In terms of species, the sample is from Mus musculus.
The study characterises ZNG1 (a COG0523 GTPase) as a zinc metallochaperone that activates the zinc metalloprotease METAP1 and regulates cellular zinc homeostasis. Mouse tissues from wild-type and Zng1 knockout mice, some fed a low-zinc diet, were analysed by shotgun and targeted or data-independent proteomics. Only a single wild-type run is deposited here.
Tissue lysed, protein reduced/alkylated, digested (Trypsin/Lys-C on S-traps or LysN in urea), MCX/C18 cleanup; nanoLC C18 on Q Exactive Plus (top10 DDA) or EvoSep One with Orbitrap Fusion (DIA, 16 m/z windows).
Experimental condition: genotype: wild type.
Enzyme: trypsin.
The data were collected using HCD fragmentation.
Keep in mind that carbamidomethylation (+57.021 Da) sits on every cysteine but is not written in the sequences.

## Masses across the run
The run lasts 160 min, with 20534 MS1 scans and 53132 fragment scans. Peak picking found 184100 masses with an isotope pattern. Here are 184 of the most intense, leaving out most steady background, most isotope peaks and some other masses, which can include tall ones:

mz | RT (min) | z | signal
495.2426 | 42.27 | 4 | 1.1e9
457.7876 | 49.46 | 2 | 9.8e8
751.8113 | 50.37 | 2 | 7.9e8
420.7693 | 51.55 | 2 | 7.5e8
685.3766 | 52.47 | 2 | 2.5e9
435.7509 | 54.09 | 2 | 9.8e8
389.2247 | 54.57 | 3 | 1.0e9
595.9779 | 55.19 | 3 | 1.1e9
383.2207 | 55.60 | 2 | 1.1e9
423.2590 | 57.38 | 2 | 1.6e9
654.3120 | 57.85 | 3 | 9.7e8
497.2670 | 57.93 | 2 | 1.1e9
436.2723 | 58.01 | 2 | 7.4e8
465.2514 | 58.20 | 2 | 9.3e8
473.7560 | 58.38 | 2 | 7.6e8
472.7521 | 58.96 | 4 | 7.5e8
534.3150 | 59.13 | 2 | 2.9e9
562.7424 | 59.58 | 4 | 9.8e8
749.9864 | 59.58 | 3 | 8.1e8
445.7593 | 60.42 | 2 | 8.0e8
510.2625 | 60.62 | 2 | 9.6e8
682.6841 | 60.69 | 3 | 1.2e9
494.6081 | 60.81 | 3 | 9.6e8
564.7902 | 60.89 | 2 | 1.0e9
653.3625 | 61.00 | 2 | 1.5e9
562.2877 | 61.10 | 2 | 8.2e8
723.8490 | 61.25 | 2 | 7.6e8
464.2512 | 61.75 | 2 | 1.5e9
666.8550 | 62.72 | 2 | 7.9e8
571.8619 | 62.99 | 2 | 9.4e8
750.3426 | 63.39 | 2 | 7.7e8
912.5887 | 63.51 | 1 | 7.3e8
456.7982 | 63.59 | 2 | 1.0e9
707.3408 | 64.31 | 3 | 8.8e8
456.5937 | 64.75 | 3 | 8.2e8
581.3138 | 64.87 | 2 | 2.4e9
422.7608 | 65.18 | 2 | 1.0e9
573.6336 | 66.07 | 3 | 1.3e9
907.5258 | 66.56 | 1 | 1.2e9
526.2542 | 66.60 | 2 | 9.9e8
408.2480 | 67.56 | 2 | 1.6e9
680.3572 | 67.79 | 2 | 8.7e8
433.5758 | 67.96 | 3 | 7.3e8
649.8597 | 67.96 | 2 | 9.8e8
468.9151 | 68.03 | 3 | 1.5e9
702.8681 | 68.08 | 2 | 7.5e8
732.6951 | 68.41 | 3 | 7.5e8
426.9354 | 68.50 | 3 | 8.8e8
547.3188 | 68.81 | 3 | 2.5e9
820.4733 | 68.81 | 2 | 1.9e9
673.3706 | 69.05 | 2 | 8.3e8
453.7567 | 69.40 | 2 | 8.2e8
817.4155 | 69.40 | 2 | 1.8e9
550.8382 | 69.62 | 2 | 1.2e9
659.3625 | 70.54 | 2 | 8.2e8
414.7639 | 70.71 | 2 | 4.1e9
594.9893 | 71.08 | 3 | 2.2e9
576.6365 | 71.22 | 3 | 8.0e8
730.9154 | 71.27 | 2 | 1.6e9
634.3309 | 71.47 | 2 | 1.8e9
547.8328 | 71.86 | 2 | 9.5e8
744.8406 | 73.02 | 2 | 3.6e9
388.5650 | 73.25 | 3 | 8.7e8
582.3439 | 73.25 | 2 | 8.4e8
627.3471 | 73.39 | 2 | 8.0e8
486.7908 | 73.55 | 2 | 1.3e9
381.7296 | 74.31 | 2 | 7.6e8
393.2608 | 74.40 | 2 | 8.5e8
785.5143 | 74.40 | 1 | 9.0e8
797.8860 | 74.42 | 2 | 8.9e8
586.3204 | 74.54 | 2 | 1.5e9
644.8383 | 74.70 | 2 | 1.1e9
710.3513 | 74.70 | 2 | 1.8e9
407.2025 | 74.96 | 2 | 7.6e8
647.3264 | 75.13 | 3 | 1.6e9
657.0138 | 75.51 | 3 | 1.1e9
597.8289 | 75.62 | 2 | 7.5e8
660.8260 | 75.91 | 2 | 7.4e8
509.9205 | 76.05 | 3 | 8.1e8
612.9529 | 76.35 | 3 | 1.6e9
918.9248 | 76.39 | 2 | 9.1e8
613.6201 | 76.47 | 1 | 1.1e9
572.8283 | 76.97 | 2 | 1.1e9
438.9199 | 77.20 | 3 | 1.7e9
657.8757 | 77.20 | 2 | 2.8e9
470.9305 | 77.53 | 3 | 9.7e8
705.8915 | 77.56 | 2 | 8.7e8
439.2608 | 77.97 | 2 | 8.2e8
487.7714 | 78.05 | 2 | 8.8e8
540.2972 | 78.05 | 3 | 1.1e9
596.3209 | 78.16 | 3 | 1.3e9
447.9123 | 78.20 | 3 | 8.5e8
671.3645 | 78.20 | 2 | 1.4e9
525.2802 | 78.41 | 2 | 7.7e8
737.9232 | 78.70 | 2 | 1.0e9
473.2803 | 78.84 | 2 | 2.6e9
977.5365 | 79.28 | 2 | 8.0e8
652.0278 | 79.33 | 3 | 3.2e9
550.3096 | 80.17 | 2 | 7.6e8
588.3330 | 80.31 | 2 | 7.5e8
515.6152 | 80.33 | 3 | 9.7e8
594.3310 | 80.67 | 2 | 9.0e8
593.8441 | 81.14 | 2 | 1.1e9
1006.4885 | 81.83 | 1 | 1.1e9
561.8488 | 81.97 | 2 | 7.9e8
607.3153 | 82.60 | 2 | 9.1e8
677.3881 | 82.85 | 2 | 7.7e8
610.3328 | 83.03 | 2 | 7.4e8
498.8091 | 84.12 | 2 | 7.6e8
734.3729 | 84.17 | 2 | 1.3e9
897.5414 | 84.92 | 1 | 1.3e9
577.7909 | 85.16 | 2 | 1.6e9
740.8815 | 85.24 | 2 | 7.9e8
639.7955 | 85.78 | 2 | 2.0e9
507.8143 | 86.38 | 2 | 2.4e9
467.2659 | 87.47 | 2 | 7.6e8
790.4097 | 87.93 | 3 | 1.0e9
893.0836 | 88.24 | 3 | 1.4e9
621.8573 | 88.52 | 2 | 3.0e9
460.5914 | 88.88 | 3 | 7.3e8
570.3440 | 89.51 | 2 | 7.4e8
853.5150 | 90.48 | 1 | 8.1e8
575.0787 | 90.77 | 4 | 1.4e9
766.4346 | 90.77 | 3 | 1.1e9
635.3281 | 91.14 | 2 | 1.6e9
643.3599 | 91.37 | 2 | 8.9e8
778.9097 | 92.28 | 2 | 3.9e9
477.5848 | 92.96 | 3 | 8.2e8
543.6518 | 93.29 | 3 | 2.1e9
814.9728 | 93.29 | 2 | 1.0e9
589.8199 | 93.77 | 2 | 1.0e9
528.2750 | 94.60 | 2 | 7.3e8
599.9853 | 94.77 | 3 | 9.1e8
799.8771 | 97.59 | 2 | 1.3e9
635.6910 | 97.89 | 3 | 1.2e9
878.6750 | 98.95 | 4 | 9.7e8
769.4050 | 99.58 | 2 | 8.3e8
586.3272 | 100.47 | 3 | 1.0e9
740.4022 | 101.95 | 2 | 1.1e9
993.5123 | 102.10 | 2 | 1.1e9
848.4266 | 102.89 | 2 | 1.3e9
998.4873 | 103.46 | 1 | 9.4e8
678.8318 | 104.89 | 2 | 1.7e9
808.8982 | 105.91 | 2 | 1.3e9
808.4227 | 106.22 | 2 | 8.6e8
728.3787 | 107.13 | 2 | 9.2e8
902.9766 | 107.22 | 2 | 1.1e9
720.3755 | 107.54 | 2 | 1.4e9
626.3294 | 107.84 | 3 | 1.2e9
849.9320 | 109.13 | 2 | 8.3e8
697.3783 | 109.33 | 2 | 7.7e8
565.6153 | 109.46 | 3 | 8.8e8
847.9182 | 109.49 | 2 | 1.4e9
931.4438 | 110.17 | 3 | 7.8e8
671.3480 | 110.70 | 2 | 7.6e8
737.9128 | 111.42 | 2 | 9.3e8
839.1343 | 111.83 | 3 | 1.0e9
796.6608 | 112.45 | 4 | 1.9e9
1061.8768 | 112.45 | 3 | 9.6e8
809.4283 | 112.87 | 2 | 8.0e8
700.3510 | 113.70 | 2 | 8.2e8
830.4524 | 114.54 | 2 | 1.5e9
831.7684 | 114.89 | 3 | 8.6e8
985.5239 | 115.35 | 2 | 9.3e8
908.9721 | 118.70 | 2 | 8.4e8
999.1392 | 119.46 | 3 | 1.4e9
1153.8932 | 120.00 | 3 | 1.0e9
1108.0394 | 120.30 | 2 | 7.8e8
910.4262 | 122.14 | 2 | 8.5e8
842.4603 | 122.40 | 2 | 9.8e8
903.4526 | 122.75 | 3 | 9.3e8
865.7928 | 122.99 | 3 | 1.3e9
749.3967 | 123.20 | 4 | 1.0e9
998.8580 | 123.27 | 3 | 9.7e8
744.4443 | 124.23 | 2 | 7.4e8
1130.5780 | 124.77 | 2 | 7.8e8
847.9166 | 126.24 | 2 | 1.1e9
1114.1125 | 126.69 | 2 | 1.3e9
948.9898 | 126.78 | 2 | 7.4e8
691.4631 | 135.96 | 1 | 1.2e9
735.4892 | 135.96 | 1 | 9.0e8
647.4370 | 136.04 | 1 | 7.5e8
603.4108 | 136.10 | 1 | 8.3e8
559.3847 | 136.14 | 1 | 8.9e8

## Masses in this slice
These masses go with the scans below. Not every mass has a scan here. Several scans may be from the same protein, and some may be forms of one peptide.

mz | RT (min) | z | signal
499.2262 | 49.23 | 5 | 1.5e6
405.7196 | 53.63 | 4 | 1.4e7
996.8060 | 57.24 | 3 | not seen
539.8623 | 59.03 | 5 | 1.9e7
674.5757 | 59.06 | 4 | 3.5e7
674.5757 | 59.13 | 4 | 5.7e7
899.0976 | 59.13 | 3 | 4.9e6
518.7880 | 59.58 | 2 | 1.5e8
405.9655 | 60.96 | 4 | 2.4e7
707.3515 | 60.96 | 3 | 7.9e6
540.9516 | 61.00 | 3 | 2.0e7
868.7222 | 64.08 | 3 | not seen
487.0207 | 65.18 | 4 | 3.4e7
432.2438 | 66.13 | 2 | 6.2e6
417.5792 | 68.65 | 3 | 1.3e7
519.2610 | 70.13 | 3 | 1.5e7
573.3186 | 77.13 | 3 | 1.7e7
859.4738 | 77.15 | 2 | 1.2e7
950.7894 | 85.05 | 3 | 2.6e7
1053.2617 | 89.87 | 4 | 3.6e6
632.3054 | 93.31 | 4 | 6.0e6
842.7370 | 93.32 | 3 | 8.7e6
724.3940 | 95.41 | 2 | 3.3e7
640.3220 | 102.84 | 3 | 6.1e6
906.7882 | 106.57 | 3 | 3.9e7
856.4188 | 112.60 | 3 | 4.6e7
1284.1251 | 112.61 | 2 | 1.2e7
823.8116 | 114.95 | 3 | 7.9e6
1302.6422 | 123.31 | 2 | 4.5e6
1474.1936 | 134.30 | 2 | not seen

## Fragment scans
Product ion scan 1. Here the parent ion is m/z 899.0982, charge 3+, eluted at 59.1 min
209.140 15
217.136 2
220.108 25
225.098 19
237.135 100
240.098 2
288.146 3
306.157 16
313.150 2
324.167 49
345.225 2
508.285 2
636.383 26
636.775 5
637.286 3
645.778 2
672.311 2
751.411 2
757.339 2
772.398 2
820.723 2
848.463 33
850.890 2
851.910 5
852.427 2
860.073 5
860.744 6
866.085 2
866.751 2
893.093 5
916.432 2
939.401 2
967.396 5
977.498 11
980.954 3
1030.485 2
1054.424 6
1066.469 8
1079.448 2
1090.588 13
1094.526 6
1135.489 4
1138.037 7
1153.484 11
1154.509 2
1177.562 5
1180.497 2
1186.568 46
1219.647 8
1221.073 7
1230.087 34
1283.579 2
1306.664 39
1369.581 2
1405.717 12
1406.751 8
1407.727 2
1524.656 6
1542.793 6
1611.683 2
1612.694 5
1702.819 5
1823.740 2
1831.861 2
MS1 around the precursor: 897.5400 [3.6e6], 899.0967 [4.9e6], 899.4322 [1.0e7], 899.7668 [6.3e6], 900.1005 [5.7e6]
Identified fragments: 345.225: y3 | 508.285: y4 | 636.383: y5 | 751.411: y6 | 848.463: y7 | 977.498: y8 | 1090.588: y9 | 1219.647: y10 | 1306.664: y11 | 1405.717: y12 | 1542.793: y13 | 1702.819: y14 | 851.910: y14++ | 1831.861: y15 | 916.432: y15++ | 980.954: y16++ | 1030.485: y17++ | 1094.526: y19++ | 1138.037: y20++ | 1186.568: y21++ | 1230.087: y22++ | 237.135: b2 | 324.167: b3 | 1153.484: b11 | 645.778: b12++ | 1177.562: y21-H2O++ | 1221.073: y22-H2O++ | 306.157: b3-H2O | 1135.489: b11-H2O | 636.775: b12-H2O++ | 850.890: b16-H2O++ | 209.140: a2 | 893.093: precursor-H2O+++ | 225.098: int(HS) | 313.150: int(PSGA)
Best match: VHSPSGAVEECHVSELEPDKYAVR - near certain
Protein: Filamin-B (Flnb, Q80X90)

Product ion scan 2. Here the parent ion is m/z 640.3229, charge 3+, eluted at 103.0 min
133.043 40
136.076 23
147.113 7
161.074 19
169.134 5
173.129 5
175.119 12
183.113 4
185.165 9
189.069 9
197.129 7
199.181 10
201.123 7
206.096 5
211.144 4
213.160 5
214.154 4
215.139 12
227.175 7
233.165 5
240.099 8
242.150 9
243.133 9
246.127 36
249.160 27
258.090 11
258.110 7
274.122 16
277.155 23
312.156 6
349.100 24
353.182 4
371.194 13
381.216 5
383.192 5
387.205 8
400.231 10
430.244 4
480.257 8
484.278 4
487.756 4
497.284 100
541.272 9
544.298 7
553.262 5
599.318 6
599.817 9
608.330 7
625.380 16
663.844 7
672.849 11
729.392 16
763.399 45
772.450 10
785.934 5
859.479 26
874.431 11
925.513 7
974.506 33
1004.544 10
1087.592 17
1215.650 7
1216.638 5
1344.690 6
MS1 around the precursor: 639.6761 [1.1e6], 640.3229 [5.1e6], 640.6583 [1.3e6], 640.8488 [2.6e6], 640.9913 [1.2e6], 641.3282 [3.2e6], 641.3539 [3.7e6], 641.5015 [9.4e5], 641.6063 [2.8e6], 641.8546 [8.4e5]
Identified fragments: 175.119: y1 | 400.231: y3 | 497.284: y4 | 625.380: y5 | 772.450: y6 | 859.479: y7 | 430.244: y7++ | 974.506: y8 | 487.756: y8++ | 1087.592: y9 | 544.298: y9++ | 1215.650: y10 | 608.330: y10++ | 1344.690: y11 | 672.849: y11++ | 729.392: y12++ | 785.934: y13++ | 189.069: b2 | 349.100: b3 | 480.257: y4-NH3 | 599.318: y10-H2O++ | 599.817: y10-NH3++ | 663.844: y11-H2O++ | 161.074: a2 | 199.181: int(LL-CO) | 214.154: int(QI-CO) | 215.139: int(LE-CO) | 227.175: int(LL) | 240.099: int(EQ-H2O) | 242.150: int(QI) | 243.133: int(LE) | 246.127: int(CL-CO) | 258.110: int(EQ) | 274.122: int(CL) | 353.182: int(LEQ-H2O) | 371.194: int(LEQ) | 387.205: int(CLL) | 484.278: int(LLEQ) | 133.043: imm(C(cam))
Best match: GMCLLEQIDSFKPPQR - near certain
Protein: HBS1-like protein (Hbs1l, Q69ZS7)

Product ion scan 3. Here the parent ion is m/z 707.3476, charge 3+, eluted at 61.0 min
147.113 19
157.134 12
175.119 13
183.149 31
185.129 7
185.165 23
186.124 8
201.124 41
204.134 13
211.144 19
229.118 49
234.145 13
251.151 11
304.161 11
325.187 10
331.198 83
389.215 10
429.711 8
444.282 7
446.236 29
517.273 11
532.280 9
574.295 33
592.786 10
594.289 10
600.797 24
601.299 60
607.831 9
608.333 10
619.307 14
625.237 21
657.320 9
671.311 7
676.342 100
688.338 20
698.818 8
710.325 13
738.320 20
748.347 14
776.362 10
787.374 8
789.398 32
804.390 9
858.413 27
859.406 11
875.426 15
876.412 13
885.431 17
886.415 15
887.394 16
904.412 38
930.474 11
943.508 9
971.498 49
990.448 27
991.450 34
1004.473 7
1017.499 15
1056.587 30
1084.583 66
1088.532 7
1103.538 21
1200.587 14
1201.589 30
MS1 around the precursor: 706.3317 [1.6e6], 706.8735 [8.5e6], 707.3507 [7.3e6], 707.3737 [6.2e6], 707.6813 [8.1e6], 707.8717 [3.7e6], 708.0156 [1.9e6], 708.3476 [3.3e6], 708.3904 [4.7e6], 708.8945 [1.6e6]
Identified fragments: 147.113: y1 | 204.134: y2 | 389.215: y4 | 446.236: y5 | 517.273: y6 | 574.295: y7 | 688.338: y8 | 904.412: y10 | 1017.499: y11 | 1088.532: y12 | 229.118: b2 | 885.431: b8 | 1103.538: b10 | 186.124: y2-H2O | 671.311: y8-NH3 | 887.394: y10-NH3 | 859.406: y17-H2O++ | 657.320: b12-H2O++ | 201.124: a2
Best match: VEVGKDQEFAIDTNGAGGQGK - near certain
Protein: Filamin-B (Flnb, Q80X90)
Another precursor seems to contribute: LVPLNQESVEER/2 at m/z 706.87, with 175.119: y1 | 304.161: y2 | 619.307: y5 | 748.347: y6 | 876.412: y7 | 990.448: y8 | 1200.587: y10

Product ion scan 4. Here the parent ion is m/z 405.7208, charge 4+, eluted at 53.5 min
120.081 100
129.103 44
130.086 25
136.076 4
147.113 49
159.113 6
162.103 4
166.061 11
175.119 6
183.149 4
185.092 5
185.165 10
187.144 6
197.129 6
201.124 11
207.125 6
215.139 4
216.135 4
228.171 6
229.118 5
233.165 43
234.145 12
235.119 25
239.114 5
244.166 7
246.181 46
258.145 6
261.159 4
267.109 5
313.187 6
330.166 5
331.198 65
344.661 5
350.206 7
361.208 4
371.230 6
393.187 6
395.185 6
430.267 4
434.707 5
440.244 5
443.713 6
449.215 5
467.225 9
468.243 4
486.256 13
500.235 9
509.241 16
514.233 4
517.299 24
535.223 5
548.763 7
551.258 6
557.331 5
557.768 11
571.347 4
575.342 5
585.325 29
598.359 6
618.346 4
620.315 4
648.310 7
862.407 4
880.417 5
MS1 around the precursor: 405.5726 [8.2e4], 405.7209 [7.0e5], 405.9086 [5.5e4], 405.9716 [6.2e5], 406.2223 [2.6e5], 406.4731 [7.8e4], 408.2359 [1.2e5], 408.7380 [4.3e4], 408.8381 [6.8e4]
Identified fragments: 147.113: y1 | 246.181: y2 | 361.208: y3 | 575.342: y5 | 261.159: b2 | 129.103: y1-H2O | 130.086: y1-NH3 | 228.171: y2-H2O | 557.331: y5-H2O | 233.165: a2 | 330.166: int(TID) | 467.225: int(HTID) | 535.223: int(PHENG) | 648.310: int(PHENGI) | 120.081: imm(F)
Best match: FIPHENGIHTIDVK - very likely
Protein: Filamin-B (Flnb, Q80X90)

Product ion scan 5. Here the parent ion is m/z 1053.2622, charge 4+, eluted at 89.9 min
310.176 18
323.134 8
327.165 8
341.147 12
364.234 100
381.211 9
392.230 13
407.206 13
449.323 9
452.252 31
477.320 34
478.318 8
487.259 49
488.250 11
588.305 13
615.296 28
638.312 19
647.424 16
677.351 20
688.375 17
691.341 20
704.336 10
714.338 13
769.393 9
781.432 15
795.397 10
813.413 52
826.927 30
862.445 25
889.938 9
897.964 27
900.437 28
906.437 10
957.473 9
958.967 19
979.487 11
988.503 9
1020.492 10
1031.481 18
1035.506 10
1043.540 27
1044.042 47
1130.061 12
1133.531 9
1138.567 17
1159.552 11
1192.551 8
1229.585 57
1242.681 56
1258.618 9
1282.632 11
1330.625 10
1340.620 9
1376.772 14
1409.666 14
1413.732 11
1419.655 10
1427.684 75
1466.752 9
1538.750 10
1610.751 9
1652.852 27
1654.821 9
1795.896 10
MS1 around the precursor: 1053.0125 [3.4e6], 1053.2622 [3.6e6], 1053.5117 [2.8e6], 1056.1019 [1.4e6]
Identified fragments: none
Best match: not identified

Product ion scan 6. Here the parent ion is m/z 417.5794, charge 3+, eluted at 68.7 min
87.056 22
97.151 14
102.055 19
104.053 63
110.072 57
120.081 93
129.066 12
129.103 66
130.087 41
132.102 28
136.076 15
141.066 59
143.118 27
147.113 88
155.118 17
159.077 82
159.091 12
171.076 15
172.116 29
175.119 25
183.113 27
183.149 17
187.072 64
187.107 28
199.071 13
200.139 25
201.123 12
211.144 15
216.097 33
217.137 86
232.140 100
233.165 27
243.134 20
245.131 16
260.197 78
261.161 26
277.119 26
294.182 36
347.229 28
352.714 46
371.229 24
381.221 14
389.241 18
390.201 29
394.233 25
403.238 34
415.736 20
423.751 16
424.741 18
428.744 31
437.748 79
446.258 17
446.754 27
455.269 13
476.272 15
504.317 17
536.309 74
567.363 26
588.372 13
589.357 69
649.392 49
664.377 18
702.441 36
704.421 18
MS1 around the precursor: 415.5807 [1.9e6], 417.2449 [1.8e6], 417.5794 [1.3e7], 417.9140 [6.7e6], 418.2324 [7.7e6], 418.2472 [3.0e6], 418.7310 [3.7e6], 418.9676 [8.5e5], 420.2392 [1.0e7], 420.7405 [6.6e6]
Identified fragments: 132.102: y1 | 446.258: y4 | 567.363: b5 | 704.421: b6 | 352.714: b6++ | 403.238: b7++ | 446.754: b8++ | 394.233: b7-H2O++ | 437.748: b8-H2O++ | 87.056: imm(N) | 110.072: imm(H)
Best match: SRLPLHTSINL - near certain
Protein: Kinesin-like protein KIF11 (Kif11, Q6P9P6)

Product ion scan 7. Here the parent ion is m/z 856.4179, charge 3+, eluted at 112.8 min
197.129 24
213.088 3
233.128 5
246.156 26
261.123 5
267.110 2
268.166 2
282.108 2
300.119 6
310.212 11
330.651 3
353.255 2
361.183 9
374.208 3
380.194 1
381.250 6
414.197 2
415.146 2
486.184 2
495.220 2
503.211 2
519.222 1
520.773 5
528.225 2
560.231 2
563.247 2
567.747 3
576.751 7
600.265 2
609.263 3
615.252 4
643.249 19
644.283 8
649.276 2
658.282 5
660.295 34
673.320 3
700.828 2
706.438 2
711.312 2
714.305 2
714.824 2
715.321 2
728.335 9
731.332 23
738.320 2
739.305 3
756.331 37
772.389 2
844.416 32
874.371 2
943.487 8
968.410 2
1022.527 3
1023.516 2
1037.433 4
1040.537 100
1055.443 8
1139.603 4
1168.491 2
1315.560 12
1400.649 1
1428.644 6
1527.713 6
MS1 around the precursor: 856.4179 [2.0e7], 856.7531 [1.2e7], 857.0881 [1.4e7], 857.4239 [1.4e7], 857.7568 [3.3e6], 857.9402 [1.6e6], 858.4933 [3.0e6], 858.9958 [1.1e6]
Identified fragments: 246.156: y2 | 361.183: y3 | 563.247: y5 | 660.295: y6 | 330.651: y6++ | 731.332: y7 | 844.416: y8 | 943.487: y9 | 1040.537: y10 | 520.773: y10++ | 1139.603: y11 | 643.249: b5 | 756.331: b6 | 968.410: b8 | 1055.443: b9 | 528.225: b9++ | 576.751: b10++ | 1315.560: b11 | 658.282: b11++ | 1428.644: b12 | 714.824: b12++ | 1527.713: b13 | 714.305: y7-NH3 | 414.197: y8-NH3++ | 1022.527: y10-H2O | 1023.516: y10-NH3 | 738.320: b6-H2O | 739.305: b6-NH3 | 1037.433: b9-H2O | 519.222: b9-H2O++ | 567.747: b10-H2O++ | 649.276: b11-H2O++ | 615.252: a5 | 728.335: a6 | 1400.649: a12 | 197.129: int(VP) | 213.088: int(PD) | 233.128: int(PY-CO) | 261.123: int(PY) | 267.110: int(EH) | 282.108: int(PDS-H2O) | 300.119: int(PDS) | 310.212: int(LVP) | 374.208: int(PYL) | 380.194: int(EHI) | 381.250: int(PVIA) | 415.146: int(PSDD) | 486.184: int(PSDDA) | 495.220: int(DEHI) | 673.320: int(PDSPYL) | 715.321: b12++ isotope
Best match: FNDEHIPDSPYLVPVIAPSDDAR - near certain
Protein: Filamin-B (Flnb, Q80X90)

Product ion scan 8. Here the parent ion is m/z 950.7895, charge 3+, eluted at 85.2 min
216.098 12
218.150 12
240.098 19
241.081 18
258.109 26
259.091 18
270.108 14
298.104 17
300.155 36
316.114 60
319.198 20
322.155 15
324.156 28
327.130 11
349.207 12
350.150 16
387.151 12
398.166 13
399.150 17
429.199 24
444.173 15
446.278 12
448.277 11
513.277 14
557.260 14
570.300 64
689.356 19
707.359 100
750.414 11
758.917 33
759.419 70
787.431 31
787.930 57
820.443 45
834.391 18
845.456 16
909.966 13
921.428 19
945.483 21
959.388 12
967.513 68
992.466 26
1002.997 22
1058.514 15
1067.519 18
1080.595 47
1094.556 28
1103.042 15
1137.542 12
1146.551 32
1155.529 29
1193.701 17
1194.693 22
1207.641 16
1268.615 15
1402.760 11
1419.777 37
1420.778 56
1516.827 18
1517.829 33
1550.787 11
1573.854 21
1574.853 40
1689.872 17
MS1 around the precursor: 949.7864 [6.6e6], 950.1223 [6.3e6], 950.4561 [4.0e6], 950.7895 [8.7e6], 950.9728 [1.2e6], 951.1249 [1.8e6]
Identified fragments: none
Best match: no reliable match

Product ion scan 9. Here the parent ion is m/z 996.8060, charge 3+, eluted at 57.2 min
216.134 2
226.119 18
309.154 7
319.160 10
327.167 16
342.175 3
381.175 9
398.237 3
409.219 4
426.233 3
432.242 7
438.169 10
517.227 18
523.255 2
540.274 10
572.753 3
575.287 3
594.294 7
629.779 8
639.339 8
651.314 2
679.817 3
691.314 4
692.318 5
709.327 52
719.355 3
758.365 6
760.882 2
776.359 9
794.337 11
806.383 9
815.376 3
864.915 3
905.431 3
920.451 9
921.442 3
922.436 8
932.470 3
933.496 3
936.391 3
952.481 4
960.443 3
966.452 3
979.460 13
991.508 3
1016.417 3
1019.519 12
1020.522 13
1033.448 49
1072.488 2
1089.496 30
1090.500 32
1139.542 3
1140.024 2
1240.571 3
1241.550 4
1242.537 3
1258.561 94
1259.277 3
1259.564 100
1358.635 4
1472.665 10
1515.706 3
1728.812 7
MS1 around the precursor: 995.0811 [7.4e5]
Identified fragments: 575.287: y5 | 776.359: y7 | 936.391: y8 | 1033.448: y9 | 517.227: y9++ | 1258.561: y11 | 629.779: y11++ | 1139.542: y21++ | 409.219: b4 | 594.294: b6 | 709.327: b7 | 806.383: b8 | 960.443: b10 | 1089.496: b11 | 1515.706: b15 | 758.365: b15++ | 815.376: b16++ | 1728.812: b17 | 864.915: b17++ | 1016.417: y9-NH3 | 572.753: y10-NH3++ | 1240.571: y11-H2O | 1241.550: y11-NH3 | 691.314: b7-H2O | 1072.488: b11-NH3 | 226.119: int(PQ) | 381.175: int(PPGE) | 438.169: int(HGQD) | 692.318: b7-H2O isotope | 1090.500: b11 isotope | 1259.564: y11 isotope
Best match: ATVHGQDPPGEPTQ(deam)VNVPQPCNSSNQAR with an M+2 precursor - toss-up; ATVHGQDPPGEPTQVN(deam)VPQPCNSSNQAR with an M+2 precursor - toss-up
Protein: ATP-dependent DNA helicase Q4 (Recql4, Q75NR7)

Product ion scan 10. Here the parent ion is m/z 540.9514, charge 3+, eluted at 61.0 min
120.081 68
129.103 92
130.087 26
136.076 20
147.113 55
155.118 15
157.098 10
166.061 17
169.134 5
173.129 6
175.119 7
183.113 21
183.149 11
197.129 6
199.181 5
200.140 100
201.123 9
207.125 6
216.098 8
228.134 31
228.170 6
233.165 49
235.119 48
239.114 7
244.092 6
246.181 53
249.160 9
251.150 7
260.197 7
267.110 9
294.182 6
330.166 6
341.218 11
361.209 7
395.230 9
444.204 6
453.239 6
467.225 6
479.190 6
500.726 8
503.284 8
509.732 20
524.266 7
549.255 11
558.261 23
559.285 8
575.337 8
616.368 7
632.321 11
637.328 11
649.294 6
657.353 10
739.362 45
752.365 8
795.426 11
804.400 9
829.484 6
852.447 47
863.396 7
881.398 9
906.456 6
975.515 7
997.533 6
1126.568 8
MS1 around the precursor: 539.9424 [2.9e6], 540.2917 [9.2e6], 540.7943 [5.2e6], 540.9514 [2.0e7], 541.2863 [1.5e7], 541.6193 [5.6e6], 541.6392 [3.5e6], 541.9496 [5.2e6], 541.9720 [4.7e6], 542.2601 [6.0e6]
Relative to scan 4, this peptide measures about 0.98 Da heavier. Recurring here: that scan's y1, y2, y3 and y5.
Identified fragments: 147.113: y1 | 246.181: y2 | 361.209: y3 | 575.337: y5 | 997.533: y9 | 1126.568: y10 | 632.321: y11++ | 129.103: y1-H2O | 130.087: y1-NH3 | 228.170: y2-H2O | 233.165: a2 | 330.166: int(TID) | 467.225: int(HTID) | 479.190: int(PHEN(deam)) | 649.294: int(PHEN(deam)GI) | 120.081: imm(F)
Best match: FIPHEN(deam)GIHTIDVK - very likely
Protein: Filamin-B (Flnb, Q80X90)

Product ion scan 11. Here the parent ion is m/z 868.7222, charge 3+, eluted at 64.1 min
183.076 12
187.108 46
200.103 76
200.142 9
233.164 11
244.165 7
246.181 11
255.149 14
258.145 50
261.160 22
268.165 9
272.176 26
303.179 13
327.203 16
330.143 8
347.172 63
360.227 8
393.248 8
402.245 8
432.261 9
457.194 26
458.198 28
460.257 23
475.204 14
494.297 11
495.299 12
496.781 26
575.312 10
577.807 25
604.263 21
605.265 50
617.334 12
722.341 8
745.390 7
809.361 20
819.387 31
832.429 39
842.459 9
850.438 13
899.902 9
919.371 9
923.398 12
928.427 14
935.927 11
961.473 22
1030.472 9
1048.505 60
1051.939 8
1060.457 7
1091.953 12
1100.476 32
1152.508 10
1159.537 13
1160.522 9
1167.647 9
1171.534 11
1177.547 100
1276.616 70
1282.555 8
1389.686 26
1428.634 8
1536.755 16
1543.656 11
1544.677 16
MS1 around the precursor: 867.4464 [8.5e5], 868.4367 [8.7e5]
Identified fragments: 246.181: y2 | 575.312: y5 | 1171.534: y10 | 1428.634: y12 | 899.902: y15++ | 928.427: y16++ | 1051.939: y18++ | 1100.476: y19++ | 187.108: b2 | 258.145: b3 | 1282.555: y11-NH3 | 1091.953: y19-NH3++
Best match: SVAFPSCGPCLEQSNEEHSNQVK - very likely
Protein: ATP-dependent DNA helicase Q4 (Recql4, Q75NR7)

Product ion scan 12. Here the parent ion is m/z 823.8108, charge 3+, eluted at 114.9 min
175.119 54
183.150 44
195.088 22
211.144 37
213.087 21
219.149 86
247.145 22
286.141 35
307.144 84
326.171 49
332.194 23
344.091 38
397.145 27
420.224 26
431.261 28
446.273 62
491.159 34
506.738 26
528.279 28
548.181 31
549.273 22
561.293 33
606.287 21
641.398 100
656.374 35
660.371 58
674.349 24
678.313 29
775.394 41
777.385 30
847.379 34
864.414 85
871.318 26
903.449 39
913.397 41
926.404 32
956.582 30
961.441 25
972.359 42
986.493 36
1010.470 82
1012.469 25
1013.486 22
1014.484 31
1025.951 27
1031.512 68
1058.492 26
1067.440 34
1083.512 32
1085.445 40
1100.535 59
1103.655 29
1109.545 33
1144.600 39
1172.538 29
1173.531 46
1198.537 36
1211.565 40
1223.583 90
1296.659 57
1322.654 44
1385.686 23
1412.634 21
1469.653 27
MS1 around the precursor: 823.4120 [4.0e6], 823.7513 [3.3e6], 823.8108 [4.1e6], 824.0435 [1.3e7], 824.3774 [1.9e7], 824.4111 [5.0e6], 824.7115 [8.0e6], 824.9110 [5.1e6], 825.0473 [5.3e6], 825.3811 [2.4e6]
Identified fragments: 332.194: y3 | 431.261: y4 | 641.398: y6 | 956.582: y9 | 1103.655: y10 | 528.279: b4 | 656.374: b5
Best match: REIEKPIAVSELFTTLPIVQGK with an M+1 precursor - very likely
Protein: Ribonuclease P protein subunit p30 (Rpp30, O88796)

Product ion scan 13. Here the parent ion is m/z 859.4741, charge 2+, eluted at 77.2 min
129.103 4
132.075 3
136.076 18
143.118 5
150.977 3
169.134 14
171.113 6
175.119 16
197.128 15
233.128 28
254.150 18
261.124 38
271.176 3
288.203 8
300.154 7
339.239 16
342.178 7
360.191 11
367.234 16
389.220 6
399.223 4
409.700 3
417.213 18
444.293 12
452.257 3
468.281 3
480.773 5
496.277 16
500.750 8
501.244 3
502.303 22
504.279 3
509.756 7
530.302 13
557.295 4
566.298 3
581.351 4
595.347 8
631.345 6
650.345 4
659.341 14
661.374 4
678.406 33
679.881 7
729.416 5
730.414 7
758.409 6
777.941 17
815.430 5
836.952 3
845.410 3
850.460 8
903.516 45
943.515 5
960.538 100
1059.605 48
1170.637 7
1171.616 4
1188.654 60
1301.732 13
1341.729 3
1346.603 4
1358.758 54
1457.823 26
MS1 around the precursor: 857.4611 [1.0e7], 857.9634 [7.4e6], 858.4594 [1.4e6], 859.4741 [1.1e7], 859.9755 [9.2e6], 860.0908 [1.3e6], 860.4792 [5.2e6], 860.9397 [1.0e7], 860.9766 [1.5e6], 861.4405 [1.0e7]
Identified fragments: 175.119: y1 | 288.203: y2 | 444.293: y4 | 581.351: y5 | 678.406: y6 | 903.516: y8 | 452.257: y8++ | 960.538: y9 | 480.773: y9++ | 1059.605: y10 | 1188.654: y11 | 1301.732: y12 | 1358.758: y13 | 679.881: y13++ | 1457.823: y14 | 729.416: y14++ | 777.941: y15++ | 261.124: b2 | 360.191: b3 | 417.213: b4 | 530.302: b5 | 659.341: b6 | 758.409: b7 | 815.430: b8 | 271.176: y2-NH3 | 661.374: y6-NH3 | 943.515: y9-NH3 | 1170.637: y11-H2O | 1171.616: y11-NH3 | 1341.729: y13-NH3 | 342.178: b3-H2O | 233.128: a2 | 389.220: a4 | 502.303: a5 | 631.345: a6 | 730.414: a7 | 850.460: precursor-H2O++ | 143.118: int(GI-CO) | 169.134: int(PV-CO) | 171.113: int(GI) | 197.128: int(PV) | 254.150: int(PVG) | 300.154: int(GIE) | 367.234: int(PVGI) | 399.223: int(VGIE) | 496.277: int(PVGIE) | 595.347: int(PVGIEV) | 136.076: imm(Y)
Best match: YPVGIEVGPQPHGVLR - near certain
Protein: Aspartoacylase (Aspa, Q8R3P0)

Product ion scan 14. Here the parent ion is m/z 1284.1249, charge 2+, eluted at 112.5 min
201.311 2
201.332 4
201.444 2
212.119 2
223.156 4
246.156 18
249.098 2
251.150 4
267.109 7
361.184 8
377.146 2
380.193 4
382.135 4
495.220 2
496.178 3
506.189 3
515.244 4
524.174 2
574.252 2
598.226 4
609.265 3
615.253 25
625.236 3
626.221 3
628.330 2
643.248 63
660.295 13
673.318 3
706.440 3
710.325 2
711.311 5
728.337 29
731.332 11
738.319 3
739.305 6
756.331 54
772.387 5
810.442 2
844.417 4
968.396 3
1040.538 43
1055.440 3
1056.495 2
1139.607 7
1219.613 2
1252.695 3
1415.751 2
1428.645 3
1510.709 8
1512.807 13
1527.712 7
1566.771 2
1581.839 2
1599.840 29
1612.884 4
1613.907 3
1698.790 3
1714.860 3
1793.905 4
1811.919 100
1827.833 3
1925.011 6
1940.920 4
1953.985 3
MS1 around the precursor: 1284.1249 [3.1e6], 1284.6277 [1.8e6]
Same neutral mass as scan 7, at another charge and at about the same time. Recurring here: that scan's b13, y2, y3, y6, y7, y8, y10 and y11.
Identified fragments: 246.156: y2 | 361.184: y3 | 660.295: y6 | 731.332: y7 | 844.417: y8 | 1040.538: y10 | 1139.607: y11 | 1252.695: y12 | 1415.751: y13 | 1512.807: y14 | 1599.840: y15 | 1714.860: y16 | 1811.919: y17 | 1925.011: y18 | 377.146: b3 | 506.189: b4 | 643.248: b5 | 756.331: b6 | 1055.440: b9 | 1428.645: b12 | 1527.712: b13 | 1581.839: y15-H2O | 1793.905: y17-H2O | 625.236: b5-H2O | 626.221: b5-NH3 | 738.319: b6-H2O | 739.305: b6-NH3 | 615.253: a5 | 728.337: a6 | 223.156: int(HI-CO) | 249.098: int(EH-H2O) | 251.150: int(HI) | 267.109: int(EH) | 380.193: int(EHI) | 382.135: int(DEH) | 495.220: int(DEHI) | 496.178: int(NDEH) | 673.318: int(PDSPYL)
Best match: FNDEHIPDSPYLVPVIAPSDDAR - near certain
Protein: Filamin-B (Flnb, Q80X90)

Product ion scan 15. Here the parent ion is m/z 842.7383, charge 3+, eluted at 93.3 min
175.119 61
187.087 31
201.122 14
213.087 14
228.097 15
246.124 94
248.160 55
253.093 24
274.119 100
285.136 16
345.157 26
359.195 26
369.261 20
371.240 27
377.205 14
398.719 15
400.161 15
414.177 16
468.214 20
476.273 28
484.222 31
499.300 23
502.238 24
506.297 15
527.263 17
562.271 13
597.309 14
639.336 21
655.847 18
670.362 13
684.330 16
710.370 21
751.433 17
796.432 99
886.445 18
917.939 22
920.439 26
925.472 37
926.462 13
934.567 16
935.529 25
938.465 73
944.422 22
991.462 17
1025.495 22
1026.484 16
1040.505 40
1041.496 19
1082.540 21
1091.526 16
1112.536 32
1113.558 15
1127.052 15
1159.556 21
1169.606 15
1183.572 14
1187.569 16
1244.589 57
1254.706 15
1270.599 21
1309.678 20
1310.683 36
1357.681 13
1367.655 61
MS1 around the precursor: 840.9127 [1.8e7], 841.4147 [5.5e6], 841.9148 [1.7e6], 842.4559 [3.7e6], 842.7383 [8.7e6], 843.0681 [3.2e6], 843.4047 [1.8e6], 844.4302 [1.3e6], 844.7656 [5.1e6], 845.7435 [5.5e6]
Identified fragments: 248.160: y2 | 377.205: y3 | 476.273: y4 | 639.336: y5 | 710.370: y6 | 938.465: y8 | 1025.495: y9 | 1112.536: y10 | 1183.572: y11 | 1270.599: y12 | 1367.655: y13 | 684.330: y13++ | 917.939: y17++ | 991.462: y18++ | 1091.526: y20++ | 1127.052: y21++ | 274.119: b2 | 345.157: b3 | 944.422: b8 | 1159.556: b10 | 359.195: y3-H2O | 1082.540: y20-H2O++ | 414.177: b4-H2O | 527.263: b5-H2O | 246.124: a2 | 201.122: int(SL) | 253.093: int(HD) | 285.136: int(FH) | 400.161: int(FHD) | 562.271: int(PMAYV)
Best match: SWASLFHDSKPSASSPMAYVETK - near certain
Protein: Ubiquitin carboxyl-terminal hydrolase 10 (Usp10, P52479)

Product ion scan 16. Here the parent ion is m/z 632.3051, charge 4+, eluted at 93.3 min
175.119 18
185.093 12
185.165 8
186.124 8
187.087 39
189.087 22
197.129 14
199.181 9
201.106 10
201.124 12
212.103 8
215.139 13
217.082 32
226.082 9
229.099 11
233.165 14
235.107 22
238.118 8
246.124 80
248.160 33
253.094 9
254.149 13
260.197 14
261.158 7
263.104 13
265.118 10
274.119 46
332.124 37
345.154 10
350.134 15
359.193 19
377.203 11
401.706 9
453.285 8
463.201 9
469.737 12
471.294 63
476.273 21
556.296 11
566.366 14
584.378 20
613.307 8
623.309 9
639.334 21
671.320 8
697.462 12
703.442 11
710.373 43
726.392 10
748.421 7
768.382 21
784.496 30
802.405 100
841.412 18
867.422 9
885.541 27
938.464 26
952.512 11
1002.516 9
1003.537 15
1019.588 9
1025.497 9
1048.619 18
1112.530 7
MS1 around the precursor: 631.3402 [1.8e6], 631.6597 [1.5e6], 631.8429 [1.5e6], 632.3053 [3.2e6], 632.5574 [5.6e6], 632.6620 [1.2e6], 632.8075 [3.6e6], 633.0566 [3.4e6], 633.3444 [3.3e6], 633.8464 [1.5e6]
Same neutral mass as scan 15, at another charge and at about the same time. Shared peaks include scan 15's y2, y3, y4, y5, y6, y8, y9 and y10.
Identified fragments: 248.160: y2 | 377.203: y3 | 476.273: y4 | 639.334: y5 | 710.373: y6 | 841.412: y7 | 938.464: y8 | 469.737: y8++ | 1025.497: y9 | 1112.530: y10 | 274.119: b2 | 345.154: b3 | 359.193: y3-H2O | 246.124: a2 | 463.201: int(PMAY)
Best match: SWASLFHDSKPSASSPMAYVETK - near certain
Protein: Ubiquitin carboxyl-terminal hydrolase 10 (Usp10, P52479)

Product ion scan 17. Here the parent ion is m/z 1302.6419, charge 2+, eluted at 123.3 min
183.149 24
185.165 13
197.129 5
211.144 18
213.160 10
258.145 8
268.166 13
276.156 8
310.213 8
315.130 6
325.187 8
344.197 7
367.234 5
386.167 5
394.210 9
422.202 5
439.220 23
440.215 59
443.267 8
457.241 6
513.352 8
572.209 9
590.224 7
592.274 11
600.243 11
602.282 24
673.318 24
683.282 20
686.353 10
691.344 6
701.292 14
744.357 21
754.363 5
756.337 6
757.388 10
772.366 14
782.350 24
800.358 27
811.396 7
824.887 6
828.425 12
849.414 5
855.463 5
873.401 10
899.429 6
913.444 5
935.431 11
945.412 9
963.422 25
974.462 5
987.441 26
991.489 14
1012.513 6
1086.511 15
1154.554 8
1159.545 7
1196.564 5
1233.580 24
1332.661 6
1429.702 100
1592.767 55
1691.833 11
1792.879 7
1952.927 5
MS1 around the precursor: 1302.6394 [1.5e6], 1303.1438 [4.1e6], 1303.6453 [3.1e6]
Identified fragments: 276.156: y2 | 439.220: y3 | 602.282: y4 | 673.318: y5 | 744.357: y6 | 873.401: y7 | 987.441: y8 | 1086.511: y9 | 1233.580: y10 | 1429.702: y12 | 1592.767: y13 | 1691.833: y14 | 1792.879: y15 | 1952.927: y16 | 1196.564: y21++ | 213.160: b2 | 310.213: b3 | 913.444: b9 | 1012.513: b10 | 258.145: y2-H2O | 185.165: a2 | 183.149: int(IP-CO) | 197.129: int(PV) | 211.144: int(IP) | 268.166: int(PLG) | 315.130: int(NEA) | 325.187: int(PLGG) | 344.197: int(PVF) | 386.167: int(NEAA) | 440.215: int(PLGGD) | 443.267: int(PVFV) | 600.243: int(PLGGDC) | 686.353: int(PVFVNE)
Best match: VIPLGGDCTVYPVFVNEAAYYEK - near certain
Protein: Aspartoacylase (Aspa, Q8R3P0)

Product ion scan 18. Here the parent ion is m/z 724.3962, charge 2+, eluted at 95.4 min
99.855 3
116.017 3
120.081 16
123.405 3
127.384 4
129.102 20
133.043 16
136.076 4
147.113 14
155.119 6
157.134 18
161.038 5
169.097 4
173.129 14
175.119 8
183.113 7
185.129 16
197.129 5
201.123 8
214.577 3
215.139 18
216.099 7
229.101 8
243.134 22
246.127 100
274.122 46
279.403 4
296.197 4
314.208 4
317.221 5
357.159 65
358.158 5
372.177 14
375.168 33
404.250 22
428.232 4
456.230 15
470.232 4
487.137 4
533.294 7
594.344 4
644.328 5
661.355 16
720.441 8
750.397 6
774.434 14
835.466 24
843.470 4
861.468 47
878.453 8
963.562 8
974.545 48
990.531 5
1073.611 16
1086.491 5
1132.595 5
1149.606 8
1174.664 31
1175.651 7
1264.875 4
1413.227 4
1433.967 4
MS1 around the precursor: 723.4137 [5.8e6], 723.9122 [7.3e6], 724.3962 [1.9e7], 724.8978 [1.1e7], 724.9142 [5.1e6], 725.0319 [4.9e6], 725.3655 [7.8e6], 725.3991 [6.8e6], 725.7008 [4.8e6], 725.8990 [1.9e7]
Identified fragments: 147.113: y1 | 317.221: y3 | 404.250: y4 | 533.294: y5 | 661.355: y6 | 774.434: y7 | 861.468: y8 | 974.545: y9 | 1073.611: y10 | 1174.664: y11 | 274.122: b2 | 375.168: b3 | 129.102: y1-H2O | 644.328: y6-NH3 | 843.470: y8-H2O | 357.159: b3-H2O | 456.230: b4-H2O | 133.043: a1 | 246.127: a2 | 173.129: int(TV-CO) | 183.113: int(TV-H2O) | 197.129: int(LT-H2O) | 201.123: int(TV) | 215.139: int(LT) | 296.197: int(LTV-H2O) | 314.208: int(LTV)
Best match: CLTVLSLQESGLK - near certain
Protein: Filamin-B (Flnb, Q80X90)
Another precursor seems to contribute: IEEIKDFLLTAR/2 at m/z 724.41, with 175.119: y1 | 243.134: b2 | 372.177: b3 | 720.441: y6 | 835.466: y7 | 963.562: y8

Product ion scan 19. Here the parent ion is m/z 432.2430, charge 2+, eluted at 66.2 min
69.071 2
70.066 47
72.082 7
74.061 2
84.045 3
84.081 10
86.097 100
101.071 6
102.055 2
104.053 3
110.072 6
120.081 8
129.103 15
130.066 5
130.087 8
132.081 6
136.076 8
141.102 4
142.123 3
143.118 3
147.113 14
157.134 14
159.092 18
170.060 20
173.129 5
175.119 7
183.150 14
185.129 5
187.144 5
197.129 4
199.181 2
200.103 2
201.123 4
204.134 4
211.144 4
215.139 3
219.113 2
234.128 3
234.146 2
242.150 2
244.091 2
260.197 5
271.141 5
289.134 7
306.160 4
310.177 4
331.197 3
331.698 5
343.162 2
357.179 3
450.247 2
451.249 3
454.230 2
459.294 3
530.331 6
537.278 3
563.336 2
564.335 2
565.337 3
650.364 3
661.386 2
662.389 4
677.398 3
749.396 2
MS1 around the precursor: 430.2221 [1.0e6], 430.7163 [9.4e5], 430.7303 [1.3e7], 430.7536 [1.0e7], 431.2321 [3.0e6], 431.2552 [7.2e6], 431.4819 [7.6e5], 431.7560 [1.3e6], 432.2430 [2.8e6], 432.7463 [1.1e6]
Identified fragments: 147.113: y1 | 260.197: y2 | 459.294: y4 | 530.331: y5 | 677.398: y6 | 129.103: y1-H2O | 130.087: y1-NH3 | 306.160: a2 | 271.141: int(AAQ) | 84.045: imm(Q-NH3) | 84.081: imm(K-NH3) | 86.097: imm(L/I) | 101.071: imm(Q) | 120.081: imm(F) | 159.092: imm(W)
Best match: WFAAQLK - near certain
Protein: Kelch domain-containing protein 4 (Klhdc4, Q921I2)

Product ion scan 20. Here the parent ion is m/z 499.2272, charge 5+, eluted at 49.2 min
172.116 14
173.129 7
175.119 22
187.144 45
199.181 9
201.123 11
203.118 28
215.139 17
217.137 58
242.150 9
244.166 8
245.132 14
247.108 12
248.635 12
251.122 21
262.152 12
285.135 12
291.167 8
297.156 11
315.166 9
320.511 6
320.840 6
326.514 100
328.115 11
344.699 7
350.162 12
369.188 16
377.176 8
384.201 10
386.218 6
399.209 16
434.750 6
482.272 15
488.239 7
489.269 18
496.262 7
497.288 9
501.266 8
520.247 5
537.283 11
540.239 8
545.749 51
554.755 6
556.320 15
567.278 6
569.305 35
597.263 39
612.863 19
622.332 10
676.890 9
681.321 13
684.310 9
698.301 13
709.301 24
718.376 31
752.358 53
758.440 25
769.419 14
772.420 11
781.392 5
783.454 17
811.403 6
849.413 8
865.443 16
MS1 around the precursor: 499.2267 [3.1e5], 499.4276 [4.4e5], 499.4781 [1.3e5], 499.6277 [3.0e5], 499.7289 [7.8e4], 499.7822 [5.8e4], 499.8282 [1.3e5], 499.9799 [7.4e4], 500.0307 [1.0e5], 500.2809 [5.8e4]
Identified fragments: none
Best match: unassigned

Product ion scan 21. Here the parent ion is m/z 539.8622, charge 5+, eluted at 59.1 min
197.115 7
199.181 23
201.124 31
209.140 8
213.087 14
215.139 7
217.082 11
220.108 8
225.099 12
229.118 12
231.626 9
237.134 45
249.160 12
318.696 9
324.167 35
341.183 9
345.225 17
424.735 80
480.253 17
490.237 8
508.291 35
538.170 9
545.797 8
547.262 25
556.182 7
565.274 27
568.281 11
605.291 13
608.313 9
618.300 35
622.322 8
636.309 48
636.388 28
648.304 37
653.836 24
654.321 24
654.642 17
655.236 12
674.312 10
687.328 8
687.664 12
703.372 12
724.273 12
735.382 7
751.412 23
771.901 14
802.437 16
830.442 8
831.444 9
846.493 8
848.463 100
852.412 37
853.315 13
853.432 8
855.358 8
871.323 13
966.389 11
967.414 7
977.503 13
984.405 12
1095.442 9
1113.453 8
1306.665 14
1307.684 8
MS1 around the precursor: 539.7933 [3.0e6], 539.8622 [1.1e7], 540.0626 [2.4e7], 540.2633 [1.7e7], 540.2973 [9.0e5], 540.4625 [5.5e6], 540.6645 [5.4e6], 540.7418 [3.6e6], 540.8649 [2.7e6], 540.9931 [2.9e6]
The same neutral mass as scan 1, at another charge and at about the same time. Recurring here: that scan's b3, y3, y4, y5, y6, y7, y8 and y11.
Identified fragments: 345.225: y3 | 508.291: y4 | 636.388: y5 | 318.696: y5++ | 751.412: y6 | 848.463: y7 | 424.735: y7++ | 977.503: y8 | 545.797: y9++ | 1306.665: y11 | 653.836: y11++ | 703.372: y12++ | 771.901: y13++ | 568.281: y14+++ | 687.328: y17+++ | 237.134: b2 | 324.167: b3 | 565.274: b6 | 636.309: b7 | 735.382: b8 | 831.444: y7-NH3 | 480.253: y8-H2O++ | 490.237: b5-H2O | 547.262: b6-H2O | 618.300: b7-H2O | 209.140: a2 | 608.313: a7 | 201.124: int(VE-CO) | 213.087: int(PD) | 217.082: int(SE) | 225.099: int(HS) | 229.118: int(VE) | 341.183: int(PDK) | 556.182: int(EECH) | 687.664: y17+++ isotope
Best match: VHSPSGAVEECHVSELEPDKYAVR - near certain
Protein: Filamin-B (Flnb, Q80X90)

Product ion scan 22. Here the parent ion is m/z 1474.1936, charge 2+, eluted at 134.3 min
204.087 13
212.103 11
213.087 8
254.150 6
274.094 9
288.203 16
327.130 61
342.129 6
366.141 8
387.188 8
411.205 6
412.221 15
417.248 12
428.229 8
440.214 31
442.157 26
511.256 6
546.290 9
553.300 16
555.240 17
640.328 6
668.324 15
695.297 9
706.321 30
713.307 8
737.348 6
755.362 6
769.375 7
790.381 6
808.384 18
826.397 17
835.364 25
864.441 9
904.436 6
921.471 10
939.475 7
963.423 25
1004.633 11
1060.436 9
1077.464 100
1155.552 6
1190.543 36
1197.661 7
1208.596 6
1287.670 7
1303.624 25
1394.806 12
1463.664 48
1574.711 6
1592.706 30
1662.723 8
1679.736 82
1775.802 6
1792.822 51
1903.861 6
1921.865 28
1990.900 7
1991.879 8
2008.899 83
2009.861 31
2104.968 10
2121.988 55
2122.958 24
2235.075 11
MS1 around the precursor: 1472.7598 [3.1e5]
Identified fragments: 288.203: y2 | 417.248: y3 | 546.290: y4 | 706.321: y5 | 835.364: y6 | 963.423: y7 | 1077.464: y8 | 1190.543: y9 | 1303.624: y10 | 1463.664: y11 | 1592.706: y12 | 1679.736: y13 | 1792.822: y14 | 1921.865: y15 | 2008.899: y16 | 2121.988: y17 | 2235.075: y18 | 387.188: b4 | 713.307: b7 | 826.397: b8 | 939.475: b9 | 1155.552: b11 | 1060.436: y8-NH3 | 1574.711: y12-H2O | 1662.723: y13-NH3 | 1775.802: y14-NH3 | 1903.861: y15-H2O | 1990.900: y16-H2O | 1991.879: y16-NH3 | 2104.968: y17-NH3 | 254.150: b3-H2O | 695.297: b7-H2O | 808.384: b8-H2O | 921.471: b9-H2O | 212.103: int(PN) | 213.087: int(DP) | 327.130: int(DPN) | 440.214: int(PNDI) | 442.157: int(DPND) | 553.300: int(PNDIL) | 640.328: int(PNDILS)
Best match: ATVDPNDILSELSECLINQECEEIR - near certain
Protein: Antiviral innate immune response receptor RIG-I (Rigi, Q6Q899)

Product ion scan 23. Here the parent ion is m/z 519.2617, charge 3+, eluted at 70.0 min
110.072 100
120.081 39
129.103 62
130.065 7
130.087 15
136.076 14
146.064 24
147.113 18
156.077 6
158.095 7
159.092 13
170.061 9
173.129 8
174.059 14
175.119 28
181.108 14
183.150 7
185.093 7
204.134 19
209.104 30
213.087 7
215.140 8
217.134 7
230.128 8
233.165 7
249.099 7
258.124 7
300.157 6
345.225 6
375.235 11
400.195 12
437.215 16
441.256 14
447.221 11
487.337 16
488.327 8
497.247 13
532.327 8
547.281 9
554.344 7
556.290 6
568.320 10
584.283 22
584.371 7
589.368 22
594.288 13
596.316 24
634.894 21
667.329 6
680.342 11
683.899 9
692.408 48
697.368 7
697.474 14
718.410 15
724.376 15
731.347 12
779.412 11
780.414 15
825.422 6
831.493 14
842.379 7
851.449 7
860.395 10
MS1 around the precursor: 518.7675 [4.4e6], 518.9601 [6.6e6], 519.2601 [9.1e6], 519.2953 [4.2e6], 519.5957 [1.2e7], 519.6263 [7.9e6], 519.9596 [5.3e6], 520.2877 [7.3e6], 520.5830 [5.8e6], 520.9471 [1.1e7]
Identified fragments: 147.113: y1 | 204.134: y2 | 447.221: y4 | 594.288: y5 | 731.347: y6 | 209.104: b2 | 437.215: b4 | 584.283: b5 | 697.368: b6 | 825.422: b7 | 129.103: y1-H2O | 130.087: y1-NH3 | 842.379: y7-NH3 | 181.108: a2 | 556.290: a5 | 300.157: int(ALD) | 110.072: imm(H) | 120.081: imm(F)
Best match: HALDFIQHFNEGK - near certain
Protein: Aspartoacylase (Aspa, Q8R3P0)

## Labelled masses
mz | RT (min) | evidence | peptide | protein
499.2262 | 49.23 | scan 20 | unknown | -
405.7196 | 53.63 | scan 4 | FIPHENGIHTIDVK | Flnb
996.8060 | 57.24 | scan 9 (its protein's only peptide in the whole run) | ATVHGQDPPGEPTQ(deam)VNVPQPCNSSNQAR with an M+2 precursor (uncertain) | Recql4 (rests on one peptide)
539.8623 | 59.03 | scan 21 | VHSPSGAVEECHVSELEPDKYAVR | Flnb
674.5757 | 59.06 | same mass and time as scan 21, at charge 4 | VHSPSGAVEECHVSELEPDKYAVR | Flnb
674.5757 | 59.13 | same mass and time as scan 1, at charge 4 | VHSPSGAVEECHVSELEPDKYAVR | Flnb
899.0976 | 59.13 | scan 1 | VHSPSGAVEECHVSELEPDKYAVR | Flnb
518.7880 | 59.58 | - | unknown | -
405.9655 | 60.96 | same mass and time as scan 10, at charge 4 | FIPHEN(deam)GIHTIDVK | Flnb
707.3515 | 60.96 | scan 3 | VEVGKDQEFAIDTNGAGGQGK | Flnb
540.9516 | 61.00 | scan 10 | FIPHEN(deam)GIHTIDVK | Flnb
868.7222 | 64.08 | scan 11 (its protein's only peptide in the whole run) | SVAFPSCGPCLEQSNEEHSNQVK | Recql4 (rests on one peptide)
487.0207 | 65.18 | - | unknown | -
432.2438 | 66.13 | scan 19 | WFAAQLK | Klhdc4
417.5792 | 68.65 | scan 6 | SRLPLHTSINL | Kif11
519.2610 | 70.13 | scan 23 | HALDFIQHFNEGK | Aspa
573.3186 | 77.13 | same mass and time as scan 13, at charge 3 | YPVGIEVGPQPHGVLR | Aspa
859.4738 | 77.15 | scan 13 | YPVGIEVGPQPHGVLR | Aspa
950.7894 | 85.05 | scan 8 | unknown | -
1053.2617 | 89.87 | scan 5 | unknown | -
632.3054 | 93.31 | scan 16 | SWASLFHDSKPSASSPMAYVETK | Usp10
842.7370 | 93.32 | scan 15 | SWASLFHDSKPSASSPMAYVETK | Usp10
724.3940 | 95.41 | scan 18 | CLTVLSLQESGLK | Flnb
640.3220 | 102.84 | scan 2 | GMCLLEQIDSFKPPQR | Hbs1l
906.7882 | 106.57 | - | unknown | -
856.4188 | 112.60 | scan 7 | FNDEHIPDSPYLVPVIAPSDDAR | Flnb
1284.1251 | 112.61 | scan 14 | FNDEHIPDSPYLVPVIAPSDDAR | Flnb
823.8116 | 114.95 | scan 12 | REIEKPIAVSELFTTLPIVQGK with an M+1 precursor | Rpp30
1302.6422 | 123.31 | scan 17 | VIPLGGDCTVYPVFVNEAAYYEK | Aspa
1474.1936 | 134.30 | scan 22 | ATVDPNDILSELSECLINQECEEIR | Rigi

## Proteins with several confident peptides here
- Scans 1, 3, 4, 7, 10, 14, 18 and 21: 5 peptides of Filamin-B (Flnb, Q80X90). These scans cover residues 956-976, 2266-2301 and 2323-2360 of its 2602 residues.
- Scans 9 and 11: 2 peptides of ATP-dependent DNA helicase Q4 (Recql4, Q75NR7). These scans cover residues 294-321 and 1088-1110 of its 1216 residues.
- Scans 13, 17 and 23: 3 peptides of Aspartoacylase (Aspa, Q8R3P0). These scans cover residues 172-187, 200-212 and 268-290 of its 312 residues.